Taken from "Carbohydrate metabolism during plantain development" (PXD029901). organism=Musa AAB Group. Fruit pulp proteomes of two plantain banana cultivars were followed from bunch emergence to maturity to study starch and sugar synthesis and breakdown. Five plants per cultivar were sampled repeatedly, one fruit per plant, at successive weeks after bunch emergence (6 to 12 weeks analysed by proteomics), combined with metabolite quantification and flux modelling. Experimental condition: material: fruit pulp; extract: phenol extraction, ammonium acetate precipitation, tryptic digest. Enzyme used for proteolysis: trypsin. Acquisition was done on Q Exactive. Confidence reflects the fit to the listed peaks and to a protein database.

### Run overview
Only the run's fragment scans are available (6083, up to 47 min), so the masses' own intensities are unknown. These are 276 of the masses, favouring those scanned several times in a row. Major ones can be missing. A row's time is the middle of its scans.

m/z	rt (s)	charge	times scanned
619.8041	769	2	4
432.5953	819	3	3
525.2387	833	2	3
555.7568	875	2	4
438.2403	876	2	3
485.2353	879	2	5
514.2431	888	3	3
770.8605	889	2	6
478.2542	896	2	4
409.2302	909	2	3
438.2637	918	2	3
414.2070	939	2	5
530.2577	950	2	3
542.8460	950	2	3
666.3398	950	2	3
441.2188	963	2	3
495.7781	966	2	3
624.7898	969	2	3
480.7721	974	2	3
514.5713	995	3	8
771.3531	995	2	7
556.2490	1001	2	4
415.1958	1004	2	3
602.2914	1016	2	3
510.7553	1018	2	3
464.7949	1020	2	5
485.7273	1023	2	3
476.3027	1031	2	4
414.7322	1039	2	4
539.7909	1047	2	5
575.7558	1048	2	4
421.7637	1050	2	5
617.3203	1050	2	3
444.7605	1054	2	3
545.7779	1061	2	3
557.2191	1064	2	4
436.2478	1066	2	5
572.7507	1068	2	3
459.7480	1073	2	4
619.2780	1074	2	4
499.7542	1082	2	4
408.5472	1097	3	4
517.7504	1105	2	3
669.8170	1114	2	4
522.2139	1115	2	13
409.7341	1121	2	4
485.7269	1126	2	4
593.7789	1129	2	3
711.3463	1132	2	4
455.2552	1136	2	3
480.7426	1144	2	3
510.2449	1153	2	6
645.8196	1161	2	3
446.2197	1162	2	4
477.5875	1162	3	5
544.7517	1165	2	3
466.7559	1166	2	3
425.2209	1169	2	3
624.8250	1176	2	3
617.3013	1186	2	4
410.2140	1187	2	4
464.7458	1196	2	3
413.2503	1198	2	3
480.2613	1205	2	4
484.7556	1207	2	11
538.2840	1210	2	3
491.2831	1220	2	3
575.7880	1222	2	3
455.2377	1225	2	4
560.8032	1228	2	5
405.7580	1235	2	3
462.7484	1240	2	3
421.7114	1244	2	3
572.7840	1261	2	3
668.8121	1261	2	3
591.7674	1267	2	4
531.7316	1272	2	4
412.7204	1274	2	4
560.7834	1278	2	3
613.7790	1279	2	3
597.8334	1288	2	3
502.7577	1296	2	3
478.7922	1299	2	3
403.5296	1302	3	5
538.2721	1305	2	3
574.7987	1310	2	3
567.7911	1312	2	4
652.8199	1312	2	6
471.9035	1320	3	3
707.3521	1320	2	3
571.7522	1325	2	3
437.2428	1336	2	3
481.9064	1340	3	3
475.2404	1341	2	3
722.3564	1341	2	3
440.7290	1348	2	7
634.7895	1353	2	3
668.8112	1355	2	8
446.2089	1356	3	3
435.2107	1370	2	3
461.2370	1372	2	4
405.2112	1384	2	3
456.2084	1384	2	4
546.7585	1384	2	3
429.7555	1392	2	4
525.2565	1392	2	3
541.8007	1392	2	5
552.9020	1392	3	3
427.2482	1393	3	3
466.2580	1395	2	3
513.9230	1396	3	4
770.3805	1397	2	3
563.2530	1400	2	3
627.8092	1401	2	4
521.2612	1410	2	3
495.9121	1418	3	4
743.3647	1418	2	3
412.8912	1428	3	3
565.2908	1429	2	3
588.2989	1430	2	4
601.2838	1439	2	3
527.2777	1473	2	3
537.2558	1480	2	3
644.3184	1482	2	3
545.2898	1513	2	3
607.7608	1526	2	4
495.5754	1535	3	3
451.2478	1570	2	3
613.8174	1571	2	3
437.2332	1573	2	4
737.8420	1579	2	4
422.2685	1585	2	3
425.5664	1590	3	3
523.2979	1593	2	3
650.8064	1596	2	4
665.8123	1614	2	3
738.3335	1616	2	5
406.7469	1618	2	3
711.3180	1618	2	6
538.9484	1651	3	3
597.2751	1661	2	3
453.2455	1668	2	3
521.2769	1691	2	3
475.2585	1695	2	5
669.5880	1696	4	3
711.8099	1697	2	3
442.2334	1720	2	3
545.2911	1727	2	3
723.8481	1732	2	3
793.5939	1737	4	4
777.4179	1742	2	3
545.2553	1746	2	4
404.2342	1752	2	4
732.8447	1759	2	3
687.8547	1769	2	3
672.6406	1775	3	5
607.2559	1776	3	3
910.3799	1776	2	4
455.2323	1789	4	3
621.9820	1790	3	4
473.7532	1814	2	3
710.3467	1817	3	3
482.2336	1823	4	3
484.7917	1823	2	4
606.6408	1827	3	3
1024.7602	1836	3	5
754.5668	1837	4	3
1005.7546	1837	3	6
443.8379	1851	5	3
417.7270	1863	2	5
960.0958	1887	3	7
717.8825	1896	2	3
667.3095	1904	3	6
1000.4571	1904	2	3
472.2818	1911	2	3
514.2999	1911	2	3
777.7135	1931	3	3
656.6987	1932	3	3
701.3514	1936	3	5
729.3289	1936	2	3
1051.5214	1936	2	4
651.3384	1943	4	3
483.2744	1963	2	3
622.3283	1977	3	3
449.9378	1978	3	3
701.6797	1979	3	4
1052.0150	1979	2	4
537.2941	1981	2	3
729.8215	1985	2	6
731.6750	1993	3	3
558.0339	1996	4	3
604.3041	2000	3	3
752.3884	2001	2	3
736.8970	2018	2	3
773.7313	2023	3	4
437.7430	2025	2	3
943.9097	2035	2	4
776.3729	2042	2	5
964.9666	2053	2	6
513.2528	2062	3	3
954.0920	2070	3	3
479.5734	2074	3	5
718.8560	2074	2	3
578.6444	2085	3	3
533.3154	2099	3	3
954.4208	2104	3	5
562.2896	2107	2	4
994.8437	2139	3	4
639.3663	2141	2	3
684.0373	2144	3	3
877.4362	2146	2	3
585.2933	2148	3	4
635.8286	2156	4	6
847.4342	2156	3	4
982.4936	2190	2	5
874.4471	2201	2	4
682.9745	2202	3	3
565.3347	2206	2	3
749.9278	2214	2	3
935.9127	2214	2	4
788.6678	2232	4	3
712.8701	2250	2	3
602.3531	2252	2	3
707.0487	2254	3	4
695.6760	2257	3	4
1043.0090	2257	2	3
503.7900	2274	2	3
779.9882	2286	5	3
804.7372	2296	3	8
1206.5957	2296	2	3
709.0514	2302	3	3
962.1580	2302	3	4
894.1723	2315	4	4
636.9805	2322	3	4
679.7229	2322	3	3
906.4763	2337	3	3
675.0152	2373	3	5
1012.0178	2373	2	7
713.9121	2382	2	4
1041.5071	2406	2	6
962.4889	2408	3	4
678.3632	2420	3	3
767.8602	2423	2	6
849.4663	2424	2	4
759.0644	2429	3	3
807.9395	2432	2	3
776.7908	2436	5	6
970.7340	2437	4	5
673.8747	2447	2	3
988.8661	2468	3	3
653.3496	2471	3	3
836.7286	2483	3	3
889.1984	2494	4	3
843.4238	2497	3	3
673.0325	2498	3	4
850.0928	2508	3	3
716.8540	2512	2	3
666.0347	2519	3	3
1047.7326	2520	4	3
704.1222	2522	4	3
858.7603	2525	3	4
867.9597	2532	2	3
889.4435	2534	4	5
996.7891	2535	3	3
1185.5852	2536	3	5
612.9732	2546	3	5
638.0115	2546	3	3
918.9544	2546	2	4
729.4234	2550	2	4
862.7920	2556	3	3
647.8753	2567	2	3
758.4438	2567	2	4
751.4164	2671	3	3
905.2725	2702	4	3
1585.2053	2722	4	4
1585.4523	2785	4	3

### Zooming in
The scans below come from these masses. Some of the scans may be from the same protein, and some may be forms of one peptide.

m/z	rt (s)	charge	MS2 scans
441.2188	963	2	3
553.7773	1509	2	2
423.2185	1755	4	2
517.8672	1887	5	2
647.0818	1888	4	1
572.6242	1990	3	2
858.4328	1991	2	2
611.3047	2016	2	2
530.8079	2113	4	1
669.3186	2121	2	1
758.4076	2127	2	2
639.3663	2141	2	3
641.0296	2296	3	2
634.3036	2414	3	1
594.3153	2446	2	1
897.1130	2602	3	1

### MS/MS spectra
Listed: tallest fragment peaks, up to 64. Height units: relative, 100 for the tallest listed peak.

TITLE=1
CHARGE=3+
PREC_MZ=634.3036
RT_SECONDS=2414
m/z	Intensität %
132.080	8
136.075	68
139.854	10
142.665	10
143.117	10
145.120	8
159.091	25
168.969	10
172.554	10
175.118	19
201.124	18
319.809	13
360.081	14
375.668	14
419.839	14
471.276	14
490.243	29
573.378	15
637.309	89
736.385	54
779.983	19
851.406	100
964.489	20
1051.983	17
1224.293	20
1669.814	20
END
Fragment matches:
- y1 +R, 175.118
- y3 +WE, 490.243
- y4 +F, 637.309
- y5 +V, 736.385
- y6 +D, 851.406
- y7 +L, 964.489
- Y immonium, 136.075
- W immonium, 159.091
Candidate sequences:
- QC[Carbamidomethyl]KYEDLLDVFWER, highly likely, 90%

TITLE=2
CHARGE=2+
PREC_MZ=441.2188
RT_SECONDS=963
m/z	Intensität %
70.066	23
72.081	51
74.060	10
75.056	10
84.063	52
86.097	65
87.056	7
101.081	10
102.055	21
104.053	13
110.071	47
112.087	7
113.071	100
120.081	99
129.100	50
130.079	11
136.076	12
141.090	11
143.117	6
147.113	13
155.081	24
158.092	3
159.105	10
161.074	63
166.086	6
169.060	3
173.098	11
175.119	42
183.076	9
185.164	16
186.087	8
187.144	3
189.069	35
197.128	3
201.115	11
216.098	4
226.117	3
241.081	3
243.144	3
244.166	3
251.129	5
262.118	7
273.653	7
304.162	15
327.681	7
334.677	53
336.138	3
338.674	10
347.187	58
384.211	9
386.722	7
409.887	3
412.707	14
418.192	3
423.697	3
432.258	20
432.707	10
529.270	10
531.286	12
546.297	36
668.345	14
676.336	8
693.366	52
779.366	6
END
Fragment matches:
- y1 +R, 175.119
- y2 +E, 304.162
- y3 +K, 432.258
- y4 +N, 546.297
- y4^2, 273.653
- y5 +F, 693.366
- y5^2, 347.187
- y6^2 +M, 412.707
- b2 +GM, 189.069
- b3 +F, 336.138
- y1-17, 158.092
- y4-17, 529.270
- y5-17, 676.336
- y5-17^2, 338.674
- a2, 161.074
- prec-17^2, 432.707
- N immonium, 87.056
- E immonium, 102.055
- M immonium, 104.053
- R-17 immonium, 112.087
- F immonium, 120.081
Candidate sequences:
- GMFNKER, almost certain, 99%

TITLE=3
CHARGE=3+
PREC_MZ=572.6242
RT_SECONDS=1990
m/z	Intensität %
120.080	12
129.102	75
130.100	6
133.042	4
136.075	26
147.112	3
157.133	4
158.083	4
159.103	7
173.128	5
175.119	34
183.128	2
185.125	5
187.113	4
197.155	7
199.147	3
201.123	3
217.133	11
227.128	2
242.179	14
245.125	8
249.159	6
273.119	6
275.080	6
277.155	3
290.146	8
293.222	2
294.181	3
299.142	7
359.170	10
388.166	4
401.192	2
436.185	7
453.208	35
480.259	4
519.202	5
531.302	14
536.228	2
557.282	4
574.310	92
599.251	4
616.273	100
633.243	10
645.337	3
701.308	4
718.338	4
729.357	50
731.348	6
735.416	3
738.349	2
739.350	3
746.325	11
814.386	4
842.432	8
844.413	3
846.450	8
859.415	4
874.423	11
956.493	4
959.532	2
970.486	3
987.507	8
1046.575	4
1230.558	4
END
Fragment matches:
- y1 +R, 175.119
- y2 +D, 290.146
- y3 +Y, 453.208
- y4 +Y, 616.273
- y5 +L, 729.357
- y6 +L, 842.432
- y9 +NC[Carbamidomethyl]N, 1230.558
- b7, 874.423
- b8 +L, 987.507
- y2-17, 273.119
- y3-17, 436.185
- y4-17, 599.251
- b8-17, 970.486
- int. LY-28, 249.159
- int. NC[Carbamidomethyl], 275.080
- int. LY, 277.155
- int. PFN, 359.170
- int. C[Carbamidomethyl]NL, 388.166
- int. PFNC[Carbamidomethyl], 519.202
- int. PFNC[Carbamidomethyl]N, 633.243
- int. PFNC[Carbamidomethyl]NL, 746.325
- F immonium, 120.080
- C(cam) immonium, 133.042
- Y immonium, 136.075
Candidate sequences:
- LKPFNC[Carbamidomethyl]NLLYYDR, almost certain, 99%

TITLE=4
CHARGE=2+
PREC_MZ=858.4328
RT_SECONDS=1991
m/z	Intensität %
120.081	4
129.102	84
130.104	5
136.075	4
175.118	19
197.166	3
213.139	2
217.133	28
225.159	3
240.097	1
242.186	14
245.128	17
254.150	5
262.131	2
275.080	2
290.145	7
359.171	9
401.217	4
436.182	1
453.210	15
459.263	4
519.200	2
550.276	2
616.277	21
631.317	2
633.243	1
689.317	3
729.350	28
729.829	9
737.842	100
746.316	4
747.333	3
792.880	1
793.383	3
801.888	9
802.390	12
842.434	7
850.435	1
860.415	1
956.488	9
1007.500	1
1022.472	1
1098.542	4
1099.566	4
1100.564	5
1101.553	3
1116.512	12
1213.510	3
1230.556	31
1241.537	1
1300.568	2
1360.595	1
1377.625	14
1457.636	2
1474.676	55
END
The same neutral mass as scan 3, at another charge and at about the same time. The peaks in common include that scan's y1, y2, y3, y4, y5, y6 and y9.
Fragment matches:
- y1 +R, 175.118
- y2 +D, 290.145
- y3 +Y, 453.210
- y4 +Y, 616.277
- y5 +L, 729.350
- y6 +L, 842.434
- y7 +N, 956.488
- y8 +C[Carbamidomethyl], 1116.512
- y9 +N, 1230.556
- y10 +F, 1377.625
- y10^2, 689.317
- y11 +P, 1474.676
- y11^2, 737.842
- y12^2 +K, 801.888
- b2 +LK, 242.186
- y3-17, 436.182
- y10-17, 1360.595
- y11-17, 1457.636
- y12-18^2, 792.880
- y12-17^2, 793.383
- b2-17, 225.159
- int. PF-28, 217.133
- int. PF, 245.128
- int. NC[Carbamidomethyl], 275.080
- int. PFN, 359.171
- int. PFNC[Carbamidomethyl], 519.200
- int. PFNC[Carbamidomethyl]N, 633.243
- F immonium, 120.081
- Y immonium, 136.075
- y12^2 isotope, 802.390
Candidate sequences:
- LKPFNC[Carbamidomethyl]NLLYYDR, almost certain, 99%

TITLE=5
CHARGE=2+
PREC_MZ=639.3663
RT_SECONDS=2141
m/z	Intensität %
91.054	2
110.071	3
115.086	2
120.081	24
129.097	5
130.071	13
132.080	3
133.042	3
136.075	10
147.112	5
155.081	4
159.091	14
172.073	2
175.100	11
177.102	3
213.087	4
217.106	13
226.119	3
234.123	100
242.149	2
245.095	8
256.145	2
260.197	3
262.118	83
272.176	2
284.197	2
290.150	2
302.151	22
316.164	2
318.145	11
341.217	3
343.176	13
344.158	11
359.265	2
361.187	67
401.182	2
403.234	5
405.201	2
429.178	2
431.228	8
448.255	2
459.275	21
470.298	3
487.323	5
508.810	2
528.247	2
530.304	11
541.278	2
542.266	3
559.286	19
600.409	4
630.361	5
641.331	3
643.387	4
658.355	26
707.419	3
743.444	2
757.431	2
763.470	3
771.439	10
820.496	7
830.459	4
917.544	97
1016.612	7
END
Fragment matches:
- y1 +K, 147.112
- y2 +I, 260.197
- y3 +V, 359.265
- y4 +Q, 487.323
- y5 +L, 600.409
- y6 +Y, 763.470
- y7 +G, 820.496
- y8 +P, 917.544
- y8^2, 459.275
- y9 +V, 1016.612
- y9^2, 508.810
- b2 +NF, 262.118
- b3 +V, 361.187
- y4-17, 470.298
- b3-18, 343.176
- b3-17, 344.158
- a2, 234.123
- prec-18^2, 630.361
- int. PG, 155.081
- int. LQ, 242.149
- int. PGY, 318.145
- int. LQV, 341.217
- int. PGYL, 431.228
- int. PGYLQ, 559.286
- int. PGYLQV, 658.355
- F immonium, 120.081
- Y immonium, 136.075
Candidate sequences:
- NFVPGYLQVIK, almost certain, 99%

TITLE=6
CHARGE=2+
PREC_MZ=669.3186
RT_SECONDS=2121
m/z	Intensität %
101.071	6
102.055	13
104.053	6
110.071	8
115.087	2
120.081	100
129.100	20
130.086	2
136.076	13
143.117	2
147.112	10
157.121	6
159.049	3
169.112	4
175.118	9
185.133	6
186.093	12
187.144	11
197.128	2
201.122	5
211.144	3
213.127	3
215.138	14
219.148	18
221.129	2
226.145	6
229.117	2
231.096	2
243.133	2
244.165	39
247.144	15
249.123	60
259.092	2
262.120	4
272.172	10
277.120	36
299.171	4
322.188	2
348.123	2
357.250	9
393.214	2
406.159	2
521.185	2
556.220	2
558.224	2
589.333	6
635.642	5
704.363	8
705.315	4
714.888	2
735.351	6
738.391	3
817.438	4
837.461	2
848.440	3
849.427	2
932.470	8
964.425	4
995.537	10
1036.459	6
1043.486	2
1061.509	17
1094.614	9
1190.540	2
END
Fragment matches:
- y1 +K, 147.112
- y2 +P, 244.165
- y3 +L, 357.250
- y5 +TM, 589.333
- y6 +D, 704.363
- y7 +L, 817.438
- y8 +D, 932.470
- y9 +E, 1061.509
- y10 +E, 1190.540
- b2 +FE, 277.120
- b3 +E, 406.159
- b4 +D, 521.185
- y1-18, 129.100
- y1-17, 130.086
- y9-18, 1043.486
- a2, 249.123
- int. DL-28, 201.122
- int. LP, 211.144
- int. DL, 229.117
- int. EE-28, 231.096
- int. EE, 259.092
- int. DTM, 348.123
- E immonium, 102.055
- M immonium, 104.053
- F immonium, 120.081
Candidate sequences:
- FEEDLDTMLPK, almost certain, 99%

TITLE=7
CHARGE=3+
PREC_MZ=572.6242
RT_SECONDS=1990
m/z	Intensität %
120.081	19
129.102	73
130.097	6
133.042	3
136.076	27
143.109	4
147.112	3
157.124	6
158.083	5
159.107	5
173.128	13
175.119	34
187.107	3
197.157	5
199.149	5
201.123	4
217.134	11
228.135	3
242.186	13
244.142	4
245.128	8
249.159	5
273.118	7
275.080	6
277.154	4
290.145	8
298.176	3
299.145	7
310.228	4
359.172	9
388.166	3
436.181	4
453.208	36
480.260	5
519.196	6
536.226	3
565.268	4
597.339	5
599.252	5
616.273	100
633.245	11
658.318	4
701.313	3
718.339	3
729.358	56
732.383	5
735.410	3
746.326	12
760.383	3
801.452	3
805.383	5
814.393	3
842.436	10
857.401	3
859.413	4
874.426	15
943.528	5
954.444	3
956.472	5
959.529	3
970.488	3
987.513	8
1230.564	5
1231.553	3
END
The same precursor as scan 3 and at about the same time. The peaks in common include scan 3's b8, y1, y2, y3, y4, y5, y6 and y9.
Fragment matches:
- y1 +R, 175.119
- y2 +D, 290.145
- y3 +Y, 453.208
- y4 +Y, 616.273
- y5 +L, 729.358
- y6 +L, 842.436
- y7 +N, 956.472
- y9 +NC[Carbamidomethyl], 1230.564
- b2 +LK, 242.186
- b6, 760.383
- b7 +N, 874.426
- b8 +L, 987.513
- y2-17, 273.118
- y3-17, 436.181
- y4-17, 599.252
- b7-17, 857.401
- b8-17, 970.488
- a6, 732.383
- int. PF-28, 217.134
- int. NL, 228.135
- int. PF, 245.128
- int. LY-28, 249.159
- int. NC[Carbamidomethyl], 275.080
- int. LY, 277.154
- int. PFN, 359.172
- int. C[Carbamidomethyl]NL, 388.166
- int. PFNC[Carbamidomethyl]N, 633.245
- int. PFNC[Carbamidomethyl]NL, 746.326
- F immonium, 120.081
- C(cam) immonium, 133.042
- Y immonium, 136.076
Candidate sequences:
- LKPFNC[Carbamidomethyl]NLLYYDR, almost certain, 98%

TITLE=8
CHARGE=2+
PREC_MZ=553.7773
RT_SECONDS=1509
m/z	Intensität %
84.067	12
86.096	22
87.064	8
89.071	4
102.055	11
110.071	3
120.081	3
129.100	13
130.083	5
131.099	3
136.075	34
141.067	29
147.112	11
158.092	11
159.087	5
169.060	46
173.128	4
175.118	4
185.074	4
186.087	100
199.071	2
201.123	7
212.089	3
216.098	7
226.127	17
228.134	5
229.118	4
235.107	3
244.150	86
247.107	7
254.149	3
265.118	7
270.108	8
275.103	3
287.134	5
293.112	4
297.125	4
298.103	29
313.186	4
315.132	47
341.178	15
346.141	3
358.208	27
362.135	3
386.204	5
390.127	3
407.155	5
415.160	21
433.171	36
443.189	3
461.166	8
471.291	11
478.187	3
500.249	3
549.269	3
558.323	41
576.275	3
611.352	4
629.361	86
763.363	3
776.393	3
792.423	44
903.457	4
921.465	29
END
Fragment matches:
- y1 +K, 147.112
- y3 +NP, 358.208
- y4 +L, 471.291
- y5 +S, 558.323
- y6 +A, 629.361
- y7 +Y, 792.423
- y8 +E, 921.465
- b2 +AN, 186.087
- b3 +E, 315.132
- b4 +Y, 478.187
- y3-17, 341.178
- y6-18, 611.352
- y8-18, 903.457
- b2-17, 169.060
- b3-17, 298.103
- b4-17, 461.166
- a2, 158.092
- a3, 287.134
- int. SL-28, 173.128
- int. SL, 201.123
- int. LN, 228.134
- int. YA, 235.107
- int. EY-28, 265.118
- int. EY-18, 275.103
- int. EY, 293.112
- int. ASLN, 386.204
- int. NEY, 407.155
- L/I immonium, 86.096
- E immonium, 102.055
- Y immonium, 136.075
Candidate sequences:
- ANEYASLNPK, almost certain, 99%

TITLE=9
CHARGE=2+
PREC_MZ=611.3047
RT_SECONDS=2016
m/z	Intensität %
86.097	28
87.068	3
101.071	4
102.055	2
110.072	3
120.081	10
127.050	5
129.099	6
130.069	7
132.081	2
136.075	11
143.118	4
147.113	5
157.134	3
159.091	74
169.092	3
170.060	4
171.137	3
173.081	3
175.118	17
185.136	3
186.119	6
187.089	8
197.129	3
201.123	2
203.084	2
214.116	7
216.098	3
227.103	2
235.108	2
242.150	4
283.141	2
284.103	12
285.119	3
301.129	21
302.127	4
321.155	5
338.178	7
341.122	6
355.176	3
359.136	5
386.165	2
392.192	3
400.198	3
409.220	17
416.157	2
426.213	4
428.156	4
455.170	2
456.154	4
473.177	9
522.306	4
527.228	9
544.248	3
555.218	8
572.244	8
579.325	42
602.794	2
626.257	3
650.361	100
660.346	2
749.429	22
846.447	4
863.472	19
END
Fragment matches:
- y1 +R, 175.118
- y2 +Y, 338.178
- y3 +A, 409.220
- y4 +I, 522.306
- y5 +G, 579.325
- y6 +A, 650.361
- y7 +V, 749.429
- y8 +N, 863.472
- b3 +GDW, 359.136
- b4 +N, 473.177
- b5 +V, 572.244
- y2-17, 321.155
- y3-17, 392.192
- y8-17, 846.447
- b3-18, 341.122
- b4-18, 455.170
- b4-17, 456.154
- b5-17, 555.218
- b6-17, 626.257
- a5, 544.248
- prec-17^2, 602.794
- int. NV, 214.116
- int. AY, 235.108
- int. AGI, 242.150
- int. WN, 301.129
- int. WNV, 400.198
- int. DWN, 416.157
- L/I immonium, 86.097
- Y immonium, 136.075
- W immonium, 159.091
Candidate sequences:
- GDWNVAGIAYR, almost certain, 99%

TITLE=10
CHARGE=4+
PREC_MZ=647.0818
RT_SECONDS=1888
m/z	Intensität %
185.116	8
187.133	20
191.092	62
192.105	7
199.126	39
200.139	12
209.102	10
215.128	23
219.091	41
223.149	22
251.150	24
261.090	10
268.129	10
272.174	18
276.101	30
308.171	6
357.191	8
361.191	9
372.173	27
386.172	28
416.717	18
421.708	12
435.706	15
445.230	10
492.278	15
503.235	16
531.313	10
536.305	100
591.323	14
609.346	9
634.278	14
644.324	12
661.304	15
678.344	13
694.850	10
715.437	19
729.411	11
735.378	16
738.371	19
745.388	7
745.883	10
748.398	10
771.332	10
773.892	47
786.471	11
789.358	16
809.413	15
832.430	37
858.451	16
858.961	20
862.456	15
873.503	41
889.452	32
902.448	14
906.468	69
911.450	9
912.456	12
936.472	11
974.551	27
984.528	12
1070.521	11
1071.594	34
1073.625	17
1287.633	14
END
Fragment matches:
- y6, 738.371
- y7 +A, 809.413
- y8 +P, 906.468
- y11 +PFH, 1287.633
- y11^2, 644.324
- y12^2 +T, 694.850
- y13^2 +T, 745.388
- y15^2 +LI, 858.451
- b2 +HI, 251.150
- b4 +HD, 503.235
- b5 +M, 634.278
- b6 +H, 771.332
- b6^2, 386.172
- b7^2 +V, 435.706
- y3-18, 357.191
- y8-17, 889.452
- y8-17^2, 445.230
Candidate sequences:
- HIHDMHVLITTPFHPAYVTAER, almost certain, 99%

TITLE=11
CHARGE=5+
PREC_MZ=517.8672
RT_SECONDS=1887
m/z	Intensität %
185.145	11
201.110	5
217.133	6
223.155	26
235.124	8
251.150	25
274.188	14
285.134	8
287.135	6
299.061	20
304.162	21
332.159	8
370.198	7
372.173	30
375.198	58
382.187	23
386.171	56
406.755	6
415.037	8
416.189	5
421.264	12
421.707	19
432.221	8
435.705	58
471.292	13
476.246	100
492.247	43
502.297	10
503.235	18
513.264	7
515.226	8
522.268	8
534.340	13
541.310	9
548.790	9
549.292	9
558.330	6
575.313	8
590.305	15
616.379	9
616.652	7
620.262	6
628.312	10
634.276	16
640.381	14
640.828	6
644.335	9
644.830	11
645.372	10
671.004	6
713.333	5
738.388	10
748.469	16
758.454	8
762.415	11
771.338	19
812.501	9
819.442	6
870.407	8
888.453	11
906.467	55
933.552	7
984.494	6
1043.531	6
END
The same neutral mass as scan 10, at another charge and at about the same time. The peaks in common include that scan's b2, b4, b5, b6, b6^2, b7^2, y8 and y11^2.
Fragment matches:
- y2 +ER, 304.162
- y3 +A, 375.198
- y4 +T, 476.246
- y5 +V, 575.313
- y8 +PAY, 906.467
- y9 +H, 1043.531
- y9^2, 522.268
- y11^2 +PF, 644.335
- b2 +HI, 251.150
- b4 +HD, 503.235
- b5 +M, 634.276
- b6 +H, 771.338
- b6^2, 386.171
- b7 +V, 870.407
- b7^2, 435.705
- b8^2 +L, 492.247
- b9^2 +I, 548.790
- b16^3, 616.652
- b17^3 +Y, 671.004
- y2-17, 287.135
- y8-18, 888.453
- y9-18^2, 513.264
- b3-18, 370.198
- b10-18^2, 590.305
- b11-18^2, 640.828
- a2, 223.155
- int. FH, 285.134
- int. PAY, 332.159
- int. PFH, 382.187
- b9^2 isotope, 549.292
Candidate sequences:
- HIHDMHVLITTPFHPAYVTAER, almost certain, 99%
Apparently also in the isolation window: YHDVIYGFSPQVK (3+, m/z 518.26): y4 471.292, b4 515.226, b5 628.312, y7 762.415

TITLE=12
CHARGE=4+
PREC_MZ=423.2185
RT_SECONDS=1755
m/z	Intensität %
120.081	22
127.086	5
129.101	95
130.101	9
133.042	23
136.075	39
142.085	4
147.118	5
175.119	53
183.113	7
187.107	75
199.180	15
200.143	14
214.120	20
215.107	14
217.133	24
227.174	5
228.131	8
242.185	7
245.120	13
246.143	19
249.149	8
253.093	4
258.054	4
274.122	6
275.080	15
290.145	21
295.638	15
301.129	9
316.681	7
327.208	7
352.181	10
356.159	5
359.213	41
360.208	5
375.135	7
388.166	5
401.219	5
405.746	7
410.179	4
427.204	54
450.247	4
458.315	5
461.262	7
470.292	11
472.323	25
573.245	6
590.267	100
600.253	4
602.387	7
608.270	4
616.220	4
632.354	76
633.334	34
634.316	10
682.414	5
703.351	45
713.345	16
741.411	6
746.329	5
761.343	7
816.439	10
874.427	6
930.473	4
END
Fragment matches:
- y1 +R, 175.119
- y2 +D, 290.145
- y3 +H, 427.204
- y4 +Y, 590.267
- y4^2, 295.638
- y5 +L, 703.351
- y5^2, 352.181
- y6 +L, 816.439
- y7 +N, 930.473
- b2 +LK, 242.185
- b7, 874.427
- y3-17, 410.179
- y4-17, 573.245
- int. C[Carbamidomethyl]NL, 388.166
- int. PFNC[Carbamidomethyl]NL, 746.329
- F immonium, 120.081
- C(cam) immonium, 133.042
- Y immonium, 136.075
Candidate sequences:
- LKPFNC[Carbamidomethyl]NLLYHDR, almost certain, 99%

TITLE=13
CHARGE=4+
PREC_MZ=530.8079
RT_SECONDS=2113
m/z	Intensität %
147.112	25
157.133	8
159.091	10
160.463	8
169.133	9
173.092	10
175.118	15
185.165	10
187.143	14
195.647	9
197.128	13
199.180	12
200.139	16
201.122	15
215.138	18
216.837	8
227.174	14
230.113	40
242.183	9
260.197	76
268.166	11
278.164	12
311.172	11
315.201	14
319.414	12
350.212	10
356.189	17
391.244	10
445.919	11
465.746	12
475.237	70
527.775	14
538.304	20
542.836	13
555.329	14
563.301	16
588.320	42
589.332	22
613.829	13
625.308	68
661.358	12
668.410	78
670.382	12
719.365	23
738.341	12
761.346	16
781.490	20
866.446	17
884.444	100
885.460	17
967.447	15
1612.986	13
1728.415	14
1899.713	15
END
Fragment matches:
- y1 +K, 147.112
- y2 +L, 260.197
- y8, 884.444
- y10^2 +GI, 527.775
- y11^2 +A, 563.301
- y12^2 +T, 613.829
- b2 +AK, 200.139
- b5 +NLQ, 555.329
- b5^2, 278.164
- b6 +L, 668.410
- b7 +L, 781.490
- b7^2, 391.244
- y8-18, 866.446
- y13-18^2, 661.358
- b5-17, 538.304
- int. TAG, 230.113
- int. NLQ, 356.189
Candidate sequences:
- AKNLQLLLTAGIGSDHIDLK, almost certain, 99%

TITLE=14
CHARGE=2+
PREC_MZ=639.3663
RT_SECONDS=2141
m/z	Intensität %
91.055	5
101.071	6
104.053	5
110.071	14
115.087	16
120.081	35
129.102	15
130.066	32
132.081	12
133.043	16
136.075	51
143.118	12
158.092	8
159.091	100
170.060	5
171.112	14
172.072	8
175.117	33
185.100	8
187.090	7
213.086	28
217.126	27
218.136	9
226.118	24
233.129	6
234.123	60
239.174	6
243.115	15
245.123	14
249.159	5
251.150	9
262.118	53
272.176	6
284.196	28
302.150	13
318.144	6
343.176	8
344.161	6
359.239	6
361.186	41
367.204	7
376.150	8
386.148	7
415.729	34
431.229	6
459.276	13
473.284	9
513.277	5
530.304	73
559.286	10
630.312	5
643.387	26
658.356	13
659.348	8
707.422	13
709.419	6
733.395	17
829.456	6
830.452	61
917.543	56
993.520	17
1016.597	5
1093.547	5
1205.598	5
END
The same precursor as scan 5 and at about the same time. The peaks in common include that scan's b2, b3, y8 and y8^2.
Fragment matches:
- y8, 917.543
- y8^2, 459.276
- b2 +NF, 262.118
- b3 +V, 361.186
- y1-18, 129.102
- b3-18, 343.176
- b3-17, 344.161
- a2, 234.123
- int. PGY, 318.144
- int. PGYL, 431.229
- int. PGYLQ, 559.286
- int. PGYLQV, 658.356
- Q immonium, 101.071
- F immonium, 120.081
- Y immonium, 136.075
Candidate sequences:
- NFVPGYLQVIK, about even, 60%
- none of these, about even, 40%

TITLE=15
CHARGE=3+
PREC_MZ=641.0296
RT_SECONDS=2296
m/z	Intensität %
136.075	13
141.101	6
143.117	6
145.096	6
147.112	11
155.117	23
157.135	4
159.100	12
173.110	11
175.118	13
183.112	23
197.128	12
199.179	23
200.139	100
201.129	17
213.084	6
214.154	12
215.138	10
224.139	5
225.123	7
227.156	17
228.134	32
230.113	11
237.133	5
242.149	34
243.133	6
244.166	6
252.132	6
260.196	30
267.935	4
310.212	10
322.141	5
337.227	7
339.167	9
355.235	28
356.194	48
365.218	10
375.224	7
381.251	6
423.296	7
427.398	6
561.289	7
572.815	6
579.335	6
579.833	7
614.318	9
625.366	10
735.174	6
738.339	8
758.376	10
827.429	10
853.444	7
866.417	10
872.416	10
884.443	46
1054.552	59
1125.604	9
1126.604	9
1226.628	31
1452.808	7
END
Against scan 13, the neutral mass is about 199.14 Da lighter. Shared peaks include scan 13's y1, y2 and y8. Moved by the same mass: that scan's b5 to 356.194 (b3 here).
Fragment matches:
- y1 +K, 147.112
- y2 +L, 260.196
- y3 +D, 375.224
- y5 +HI, 625.366
- y7 +SD, 827.429
- y8 +G, 884.443
- y10 +GI, 1054.552
- y11 +A, 1125.604
- y12 +T, 1226.628
- y14 +LL, 1452.808
- b2 +NL, 228.134
- b3 +Q, 356.194
- b3-17, 339.167
- a2, 200.139
- int. LT-18, 197.128
- int. LQ-28, 214.154
- int. LT, 215.138
- int. TAG, 230.113
- int. LQ, 242.149
- int. LQL, 355.235
- y11 isotope, 1126.604
Candidate sequences:
- NLQLLLTAGIGSDHIDLK, almost certain, 99%

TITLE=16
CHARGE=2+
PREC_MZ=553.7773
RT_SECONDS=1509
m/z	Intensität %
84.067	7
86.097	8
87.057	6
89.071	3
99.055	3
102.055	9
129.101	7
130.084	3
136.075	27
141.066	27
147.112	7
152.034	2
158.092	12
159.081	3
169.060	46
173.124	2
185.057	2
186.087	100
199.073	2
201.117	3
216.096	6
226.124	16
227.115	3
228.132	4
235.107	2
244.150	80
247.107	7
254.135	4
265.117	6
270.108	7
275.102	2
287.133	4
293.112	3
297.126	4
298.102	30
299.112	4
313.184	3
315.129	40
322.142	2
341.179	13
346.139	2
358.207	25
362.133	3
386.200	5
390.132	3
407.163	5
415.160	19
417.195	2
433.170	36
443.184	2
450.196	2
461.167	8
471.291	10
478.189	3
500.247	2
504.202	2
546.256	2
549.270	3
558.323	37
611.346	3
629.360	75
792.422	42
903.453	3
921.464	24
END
The same precursor as scan 8 and at about the same time. The peaks in common include scan 8's b4, y1, y3, y4, y5, y6, y7 and y8.
Fragment matches:
- y1 +K, 147.112
- y3 +NP, 358.207
- y4 +L, 471.291
- y5 +S, 558.323
- y6 +A, 629.360
- y7 +Y, 792.422
- y8 +E, 921.464
- b2 +AN, 186.087
- b3 +E, 315.129
- b4 +Y, 478.189
- y1-18, 129.101
- y1-17, 130.084
- y3-17, 341.179
- y6-18, 611.346
- y8-18, 903.453
- b2-17, 169.060
- b3-17, 298.102
- b4-17, 461.167
- a2, 158.092
- a3, 287.133
- a4, 450.196
- int. LN, 228.132
- int. YA, 235.107
- int. EY-28, 265.117
- int. EY-18, 275.102
- int. EY, 293.112
- int. ASLN, 386.200
- L/I immonium, 86.097
- E immonium, 102.055
- Y immonium, 136.075
Candidate sequences:
- ANEYASLNPK, almost certain, 99%

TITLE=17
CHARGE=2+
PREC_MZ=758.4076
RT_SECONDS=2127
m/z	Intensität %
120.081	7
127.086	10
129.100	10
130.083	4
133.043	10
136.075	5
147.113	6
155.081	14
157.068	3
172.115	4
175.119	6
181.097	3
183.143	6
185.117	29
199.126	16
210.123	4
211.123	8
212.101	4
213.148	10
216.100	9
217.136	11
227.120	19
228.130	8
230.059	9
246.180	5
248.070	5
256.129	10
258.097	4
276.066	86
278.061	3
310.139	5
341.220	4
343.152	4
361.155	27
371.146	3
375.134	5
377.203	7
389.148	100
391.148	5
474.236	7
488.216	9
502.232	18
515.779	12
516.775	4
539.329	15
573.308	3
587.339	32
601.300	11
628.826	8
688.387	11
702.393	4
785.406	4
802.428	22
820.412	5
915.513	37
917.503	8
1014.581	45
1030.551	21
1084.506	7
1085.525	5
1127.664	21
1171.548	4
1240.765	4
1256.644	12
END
Fragment matches:
- y1 +K, 147.113
- y3 +TE, 377.203
- y5 +PL, 587.339
- y6 +T, 688.387
- y7 +N, 802.428
- y8 +I, 915.513
- y9 +V, 1014.581
- y10 +I, 1127.664
- b2 +C[Carbamidomethyl]D, 276.066
- b3 +I, 389.148
- b4 +I, 502.232
- b5 +V, 601.300
- y7-17, 785.406
- a1, 133.043
- a2, 248.070
- a3, 361.155
- a4, 474.236
- a5, 573.308
- int. NT, 216.100
Candidate sequences:
- C[Carbamidomethyl]DIIVINTPLTEK, almost certain, 99%

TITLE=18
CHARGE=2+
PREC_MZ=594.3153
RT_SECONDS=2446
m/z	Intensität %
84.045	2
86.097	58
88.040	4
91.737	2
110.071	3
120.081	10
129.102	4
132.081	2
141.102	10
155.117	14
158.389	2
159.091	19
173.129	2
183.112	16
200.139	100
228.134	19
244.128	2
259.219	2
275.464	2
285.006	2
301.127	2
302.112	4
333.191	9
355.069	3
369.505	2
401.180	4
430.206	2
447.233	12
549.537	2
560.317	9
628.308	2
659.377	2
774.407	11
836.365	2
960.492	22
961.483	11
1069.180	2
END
Fragment matches:
- y2 +WK, 333.191
- y3 +N, 447.233
- y4 +I, 560.317
- y5 +V, 659.377
- y6 +D, 774.407
- y7 +W, 960.492
- b2 +NI, 228.134
- b5 +WDV, 628.308
- y1-18, 129.102
- y3-17, 430.206
- a2, 200.139
- int. NW, 301.127
- int. WD, 302.112
- int. WDV, 401.180
- L/I immonium, 86.097
- D immonium, 88.040
- W immonium, 159.091
Candidate sequences:
- NIWDVINWK, almost certain, 99%

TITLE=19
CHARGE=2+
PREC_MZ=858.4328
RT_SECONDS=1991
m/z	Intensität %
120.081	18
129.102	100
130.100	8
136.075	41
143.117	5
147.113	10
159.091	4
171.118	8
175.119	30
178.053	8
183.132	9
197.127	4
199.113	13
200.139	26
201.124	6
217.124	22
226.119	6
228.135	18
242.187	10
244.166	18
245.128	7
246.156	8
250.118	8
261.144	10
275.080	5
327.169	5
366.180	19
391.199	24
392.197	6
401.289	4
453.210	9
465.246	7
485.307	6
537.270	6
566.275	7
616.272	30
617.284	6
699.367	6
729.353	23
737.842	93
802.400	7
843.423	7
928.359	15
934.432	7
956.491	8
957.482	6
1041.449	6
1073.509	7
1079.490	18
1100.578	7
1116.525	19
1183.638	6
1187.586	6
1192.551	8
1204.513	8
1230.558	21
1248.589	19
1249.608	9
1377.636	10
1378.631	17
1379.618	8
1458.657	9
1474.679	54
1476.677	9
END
The same precursor as scan 4 and at about the same time. Recurring here: that scan's y4, y5, y7, y8, y9, y10, y11 and y11^2.
Fragment matches:
- y1 +R, 175.119
- y3 +YD, 453.210
- y4 +Y, 616.272
- y5 +L, 729.353
- y7 +NL, 956.491
- y8 +C[Carbamidomethyl], 1116.525
- y9 +N, 1230.558
- y10 +F, 1377.636
- y11 +P, 1474.679
- y11^2, 737.842
- b2 +LK, 242.187
- b9, 1100.578
- F immonium, 120.081
- Y immonium, 136.075
Candidate sequences:
- LKPFNC[Carbamidomethyl]NLLYYDR, almost certain, 99%

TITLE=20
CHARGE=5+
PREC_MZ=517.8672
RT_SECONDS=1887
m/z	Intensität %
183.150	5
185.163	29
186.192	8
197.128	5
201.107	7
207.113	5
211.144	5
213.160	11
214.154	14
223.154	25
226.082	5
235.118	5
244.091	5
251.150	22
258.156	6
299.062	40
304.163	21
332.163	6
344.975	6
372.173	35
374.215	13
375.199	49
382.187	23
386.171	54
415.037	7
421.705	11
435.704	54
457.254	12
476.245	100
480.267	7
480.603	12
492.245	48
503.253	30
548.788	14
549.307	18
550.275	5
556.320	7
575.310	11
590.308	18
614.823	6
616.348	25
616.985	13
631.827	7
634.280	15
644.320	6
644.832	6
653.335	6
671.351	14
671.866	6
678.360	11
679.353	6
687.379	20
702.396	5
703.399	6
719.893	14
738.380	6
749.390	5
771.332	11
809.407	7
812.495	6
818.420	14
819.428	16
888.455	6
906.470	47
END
Same precursor as scan 11 and at about the same time. Recurring here: that scan's b8^2, b9^2, y2, y3, y4, y5, y8 and y11^2.
Fragment matches:
- y2 +ER, 304.163
- y3 +A, 375.199
- y4 +T, 476.245
- y5 +V, 575.310
- y6 +Y, 738.380
- y7 +A, 809.407
- y8 +P, 906.470
- y11^2 +PFH, 644.320
- b2 +HI, 251.150
- b5 +HDM, 634.280
- b6 +H, 771.332
- b6^2, 386.171
- b7^2 +V, 435.704
- b8^2 +L, 492.245
- b9^2 +I, 548.788
- y8-18, 888.455
- b10-18^2, 590.308
- a2, 223.154
- int. VL-28, 185.163
- int. VL, 213.160
- int. HP, 235.118
- int. PAY, 332.163
- int. PFH, 382.187
- int. PFHPA, 550.275
Candidate sequences:
- HIHDMHVLITTPFHPAYVTAER, almost certain, 99%

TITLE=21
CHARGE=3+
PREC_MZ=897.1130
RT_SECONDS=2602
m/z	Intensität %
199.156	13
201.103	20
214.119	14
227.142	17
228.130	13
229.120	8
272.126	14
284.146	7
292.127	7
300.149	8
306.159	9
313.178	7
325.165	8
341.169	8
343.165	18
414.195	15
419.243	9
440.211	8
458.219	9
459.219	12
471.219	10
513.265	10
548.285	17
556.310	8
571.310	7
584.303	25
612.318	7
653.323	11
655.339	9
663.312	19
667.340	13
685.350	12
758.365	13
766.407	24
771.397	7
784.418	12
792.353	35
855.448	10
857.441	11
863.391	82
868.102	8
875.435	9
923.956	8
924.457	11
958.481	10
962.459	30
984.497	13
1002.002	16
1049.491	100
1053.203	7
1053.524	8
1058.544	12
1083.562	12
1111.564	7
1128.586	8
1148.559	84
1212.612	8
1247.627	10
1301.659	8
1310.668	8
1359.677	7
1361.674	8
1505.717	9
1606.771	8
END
Fragment matches:
- y2 +MR, 306.159
- y3 +L, 419.243
- y4 +E, 548.285
- y5 +D, 663.312
- y6 +E, 792.353
- y7 +A, 863.391
- y8 +V, 962.459
- y9 +S, 1049.491
- y10 +V, 1148.559
- y11 +V, 1247.627
- y12 +N, 1361.674
- y14 +GS, 1505.717
- y15 +T, 1606.771
- y20^2, 1053.524
- b3 +AAA, 214.119
- b4 +E, 343.165
- b5 +A, 414.195
- b6 +G, 471.219
- b7 +L, 584.303
- b8 +T, 685.350
- b9 +V, 784.418
- b10 +A, 855.448
- b11 +E, 984.497
- b12 +V, 1083.562
- b8-18, 667.340
- b9-18, 766.407
- a7, 556.310
- int. EV, 229.120
Candidate sequences:
- AAAEAGLTVAEVTGSNVVSVAEDELMR, almost certain, 99%

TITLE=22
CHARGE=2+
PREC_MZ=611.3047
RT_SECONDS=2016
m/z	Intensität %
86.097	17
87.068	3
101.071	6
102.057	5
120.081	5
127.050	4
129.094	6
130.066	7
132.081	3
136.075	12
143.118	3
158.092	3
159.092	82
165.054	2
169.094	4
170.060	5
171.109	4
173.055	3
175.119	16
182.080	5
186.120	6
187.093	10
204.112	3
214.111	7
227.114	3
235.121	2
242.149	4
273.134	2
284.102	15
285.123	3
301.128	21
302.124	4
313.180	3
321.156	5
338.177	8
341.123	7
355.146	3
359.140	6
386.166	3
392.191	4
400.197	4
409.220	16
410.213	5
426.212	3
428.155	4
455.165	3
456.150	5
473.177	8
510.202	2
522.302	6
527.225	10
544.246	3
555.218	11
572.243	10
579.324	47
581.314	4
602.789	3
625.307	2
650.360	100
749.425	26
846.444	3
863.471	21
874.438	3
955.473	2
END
Same precursor as scan 9 and at about the same time. The peaks in common include that scan's b5, y1, y3, y4, y5, y6, y7 and y8.
Fragment matches:
- y1 +R, 175.119
- y3 +AY, 409.220
- y4 +I, 522.302
- y5 +G, 579.324
- y6 +A, 650.360
- y7 +V, 749.425
- y8 +N, 863.471
- b2 +GD, 173.055
- b4 +WN, 473.177
- b5 +V, 572.243
- y1-17, 158.092
- y2-17, 321.156
- y3-17, 392.191
- y8-17, 846.444
- b3-18, 341.123
- b4-18, 455.165
- b4-17, 456.150
- b5-17, 555.218
- prec-17^2, 602.789
- int. AGI, 242.149
- int. WN-28, 273.134
- int. WN, 301.128
- int. WNV, 400.197
- L/I immonium, 86.097
- Y immonium, 136.075
- W immonium, 159.092
Candidate sequences:
- GDWNVAGIAYR, almost certain, 99%

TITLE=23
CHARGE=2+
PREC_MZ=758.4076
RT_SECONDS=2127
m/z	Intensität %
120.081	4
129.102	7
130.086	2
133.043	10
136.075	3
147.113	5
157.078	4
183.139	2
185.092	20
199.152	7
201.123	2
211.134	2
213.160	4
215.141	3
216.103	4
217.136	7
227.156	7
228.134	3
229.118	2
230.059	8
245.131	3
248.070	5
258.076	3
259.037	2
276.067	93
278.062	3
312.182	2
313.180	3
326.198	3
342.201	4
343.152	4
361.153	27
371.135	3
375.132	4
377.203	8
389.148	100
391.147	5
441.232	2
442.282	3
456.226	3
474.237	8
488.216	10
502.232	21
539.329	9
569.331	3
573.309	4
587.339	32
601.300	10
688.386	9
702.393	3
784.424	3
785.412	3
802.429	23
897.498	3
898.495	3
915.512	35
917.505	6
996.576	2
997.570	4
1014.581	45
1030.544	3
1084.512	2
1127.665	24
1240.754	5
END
The same precursor as scan 17 and at about the same time. Recurring here: scan 17's y1, y3, y5, y6, y7, y8, y9 and y10.
Fragment matches:
- y1 +K, 147.113
- y3 +TE, 377.203
- y5 +PL, 587.339
- y6 +T, 688.386
- y7 +N, 802.429
- y8 +I, 915.512
- y9 +V, 1014.581
- y10 +I, 1127.665
- y11 +I, 1240.754
- b2 +C[Carbamidomethyl]D, 276.067
- b3 +I, 389.148
- b4 +I, 502.232
- b5 +V, 601.300
- y1-18, 129.102
- y1-17, 130.086
- y5-18, 569.331
- y7-18, 784.424
- y8-18, 897.498
- y8-17, 898.495
- y9-18, 996.576
- b3-18, 371.135
- a1, 133.043
- a2, 248.070
- a3, 361.153
- a4, 474.237
- a5, 573.309
- int. DI-28, 201.123
- int. IV, 213.160
- int. LT, 215.141
- int. IN, 228.134
- int. DI, 229.118
- int. DII, 342.201
- int. PLTE, 441.232
Candidate sequences:
- C[Carbamidomethyl]DIIVINTPLTEK, almost certain, 99%

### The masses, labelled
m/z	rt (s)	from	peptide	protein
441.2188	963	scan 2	GMFNKER	Formate dehydrogenase, mitochondrial (A0A804I759)
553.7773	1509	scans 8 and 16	ANEYASLNPK	Formate dehydrogenase, mitochondrial (A0A804I759)
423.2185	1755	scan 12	LKPFNC[Carbamidomethyl]NLLYHDR	a variant or close relative of Formate dehydrogenase, mitochondrial (A0A804I759)
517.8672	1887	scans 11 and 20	HIHDMHVLITTPFHPAYVTAER	Formate dehydrogenase, mitochondrial (A0A804I759)
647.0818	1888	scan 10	HIHDMHVLITTPFHPAYVTAER	Formate dehydrogenase, mitochondrial (A0A804I759)
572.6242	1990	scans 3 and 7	LKPFNC[Carbamidomethyl]NLLYYDR	Formate dehydrogenase, mitochondrial (A0A804I759)
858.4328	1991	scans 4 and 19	LKPFNC[Carbamidomethyl]NLLYYDR	Formate dehydrogenase, mitochondrial (A0A804I759)
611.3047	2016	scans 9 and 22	GDWNVAGIAYR	Formate dehydrogenase, mitochondrial (A0A804I759)
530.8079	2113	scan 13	AKNLQLLLTAGIGSDHIDLK	Formate dehydrogenase, mitochondrial (A0A804I759)
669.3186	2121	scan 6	FEEDLDTMLPK	Formate dehydrogenase, mitochondrial (A0A804I759)
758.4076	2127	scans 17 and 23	C[Carbamidomethyl]DIIVINTPLTEK	Formate dehydrogenase, mitochondrial (A0A804I759)
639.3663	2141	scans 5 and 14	NFVPGYLQVIK	Formate dehydrogenase, mitochondrial (A0A804I759)
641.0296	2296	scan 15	NLQLLLTAGIGSDHIDLK	Formate dehydrogenase, mitochondrial (A0A804I759)
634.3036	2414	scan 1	QC[Carbamidomethyl]KYEDLLDVFWER	peptide-methionine (S)-S-oxide reductase (A0A804LAA4)
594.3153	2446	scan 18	NIWDVINWK	Superoxide dismutase (A0A8D7AI53)
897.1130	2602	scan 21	AAAEAGLTVAEVTGSNVVSVAEDELMR	Formate dehydrogenase, mitochondrial (A0A804I759)

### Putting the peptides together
- Scans 2, 3, 4, 5, 6, 7, 8, 9, 10, 11, 12, 13, 15, 16, 17, 19, 20, 21, 22 and 23: 12 peptides of Formate dehydrogenase, mitochondrial (GSMUA_204030.1, A0A804I759, Musa acuminata) or of its close relatives. Scan 14 may belong here too.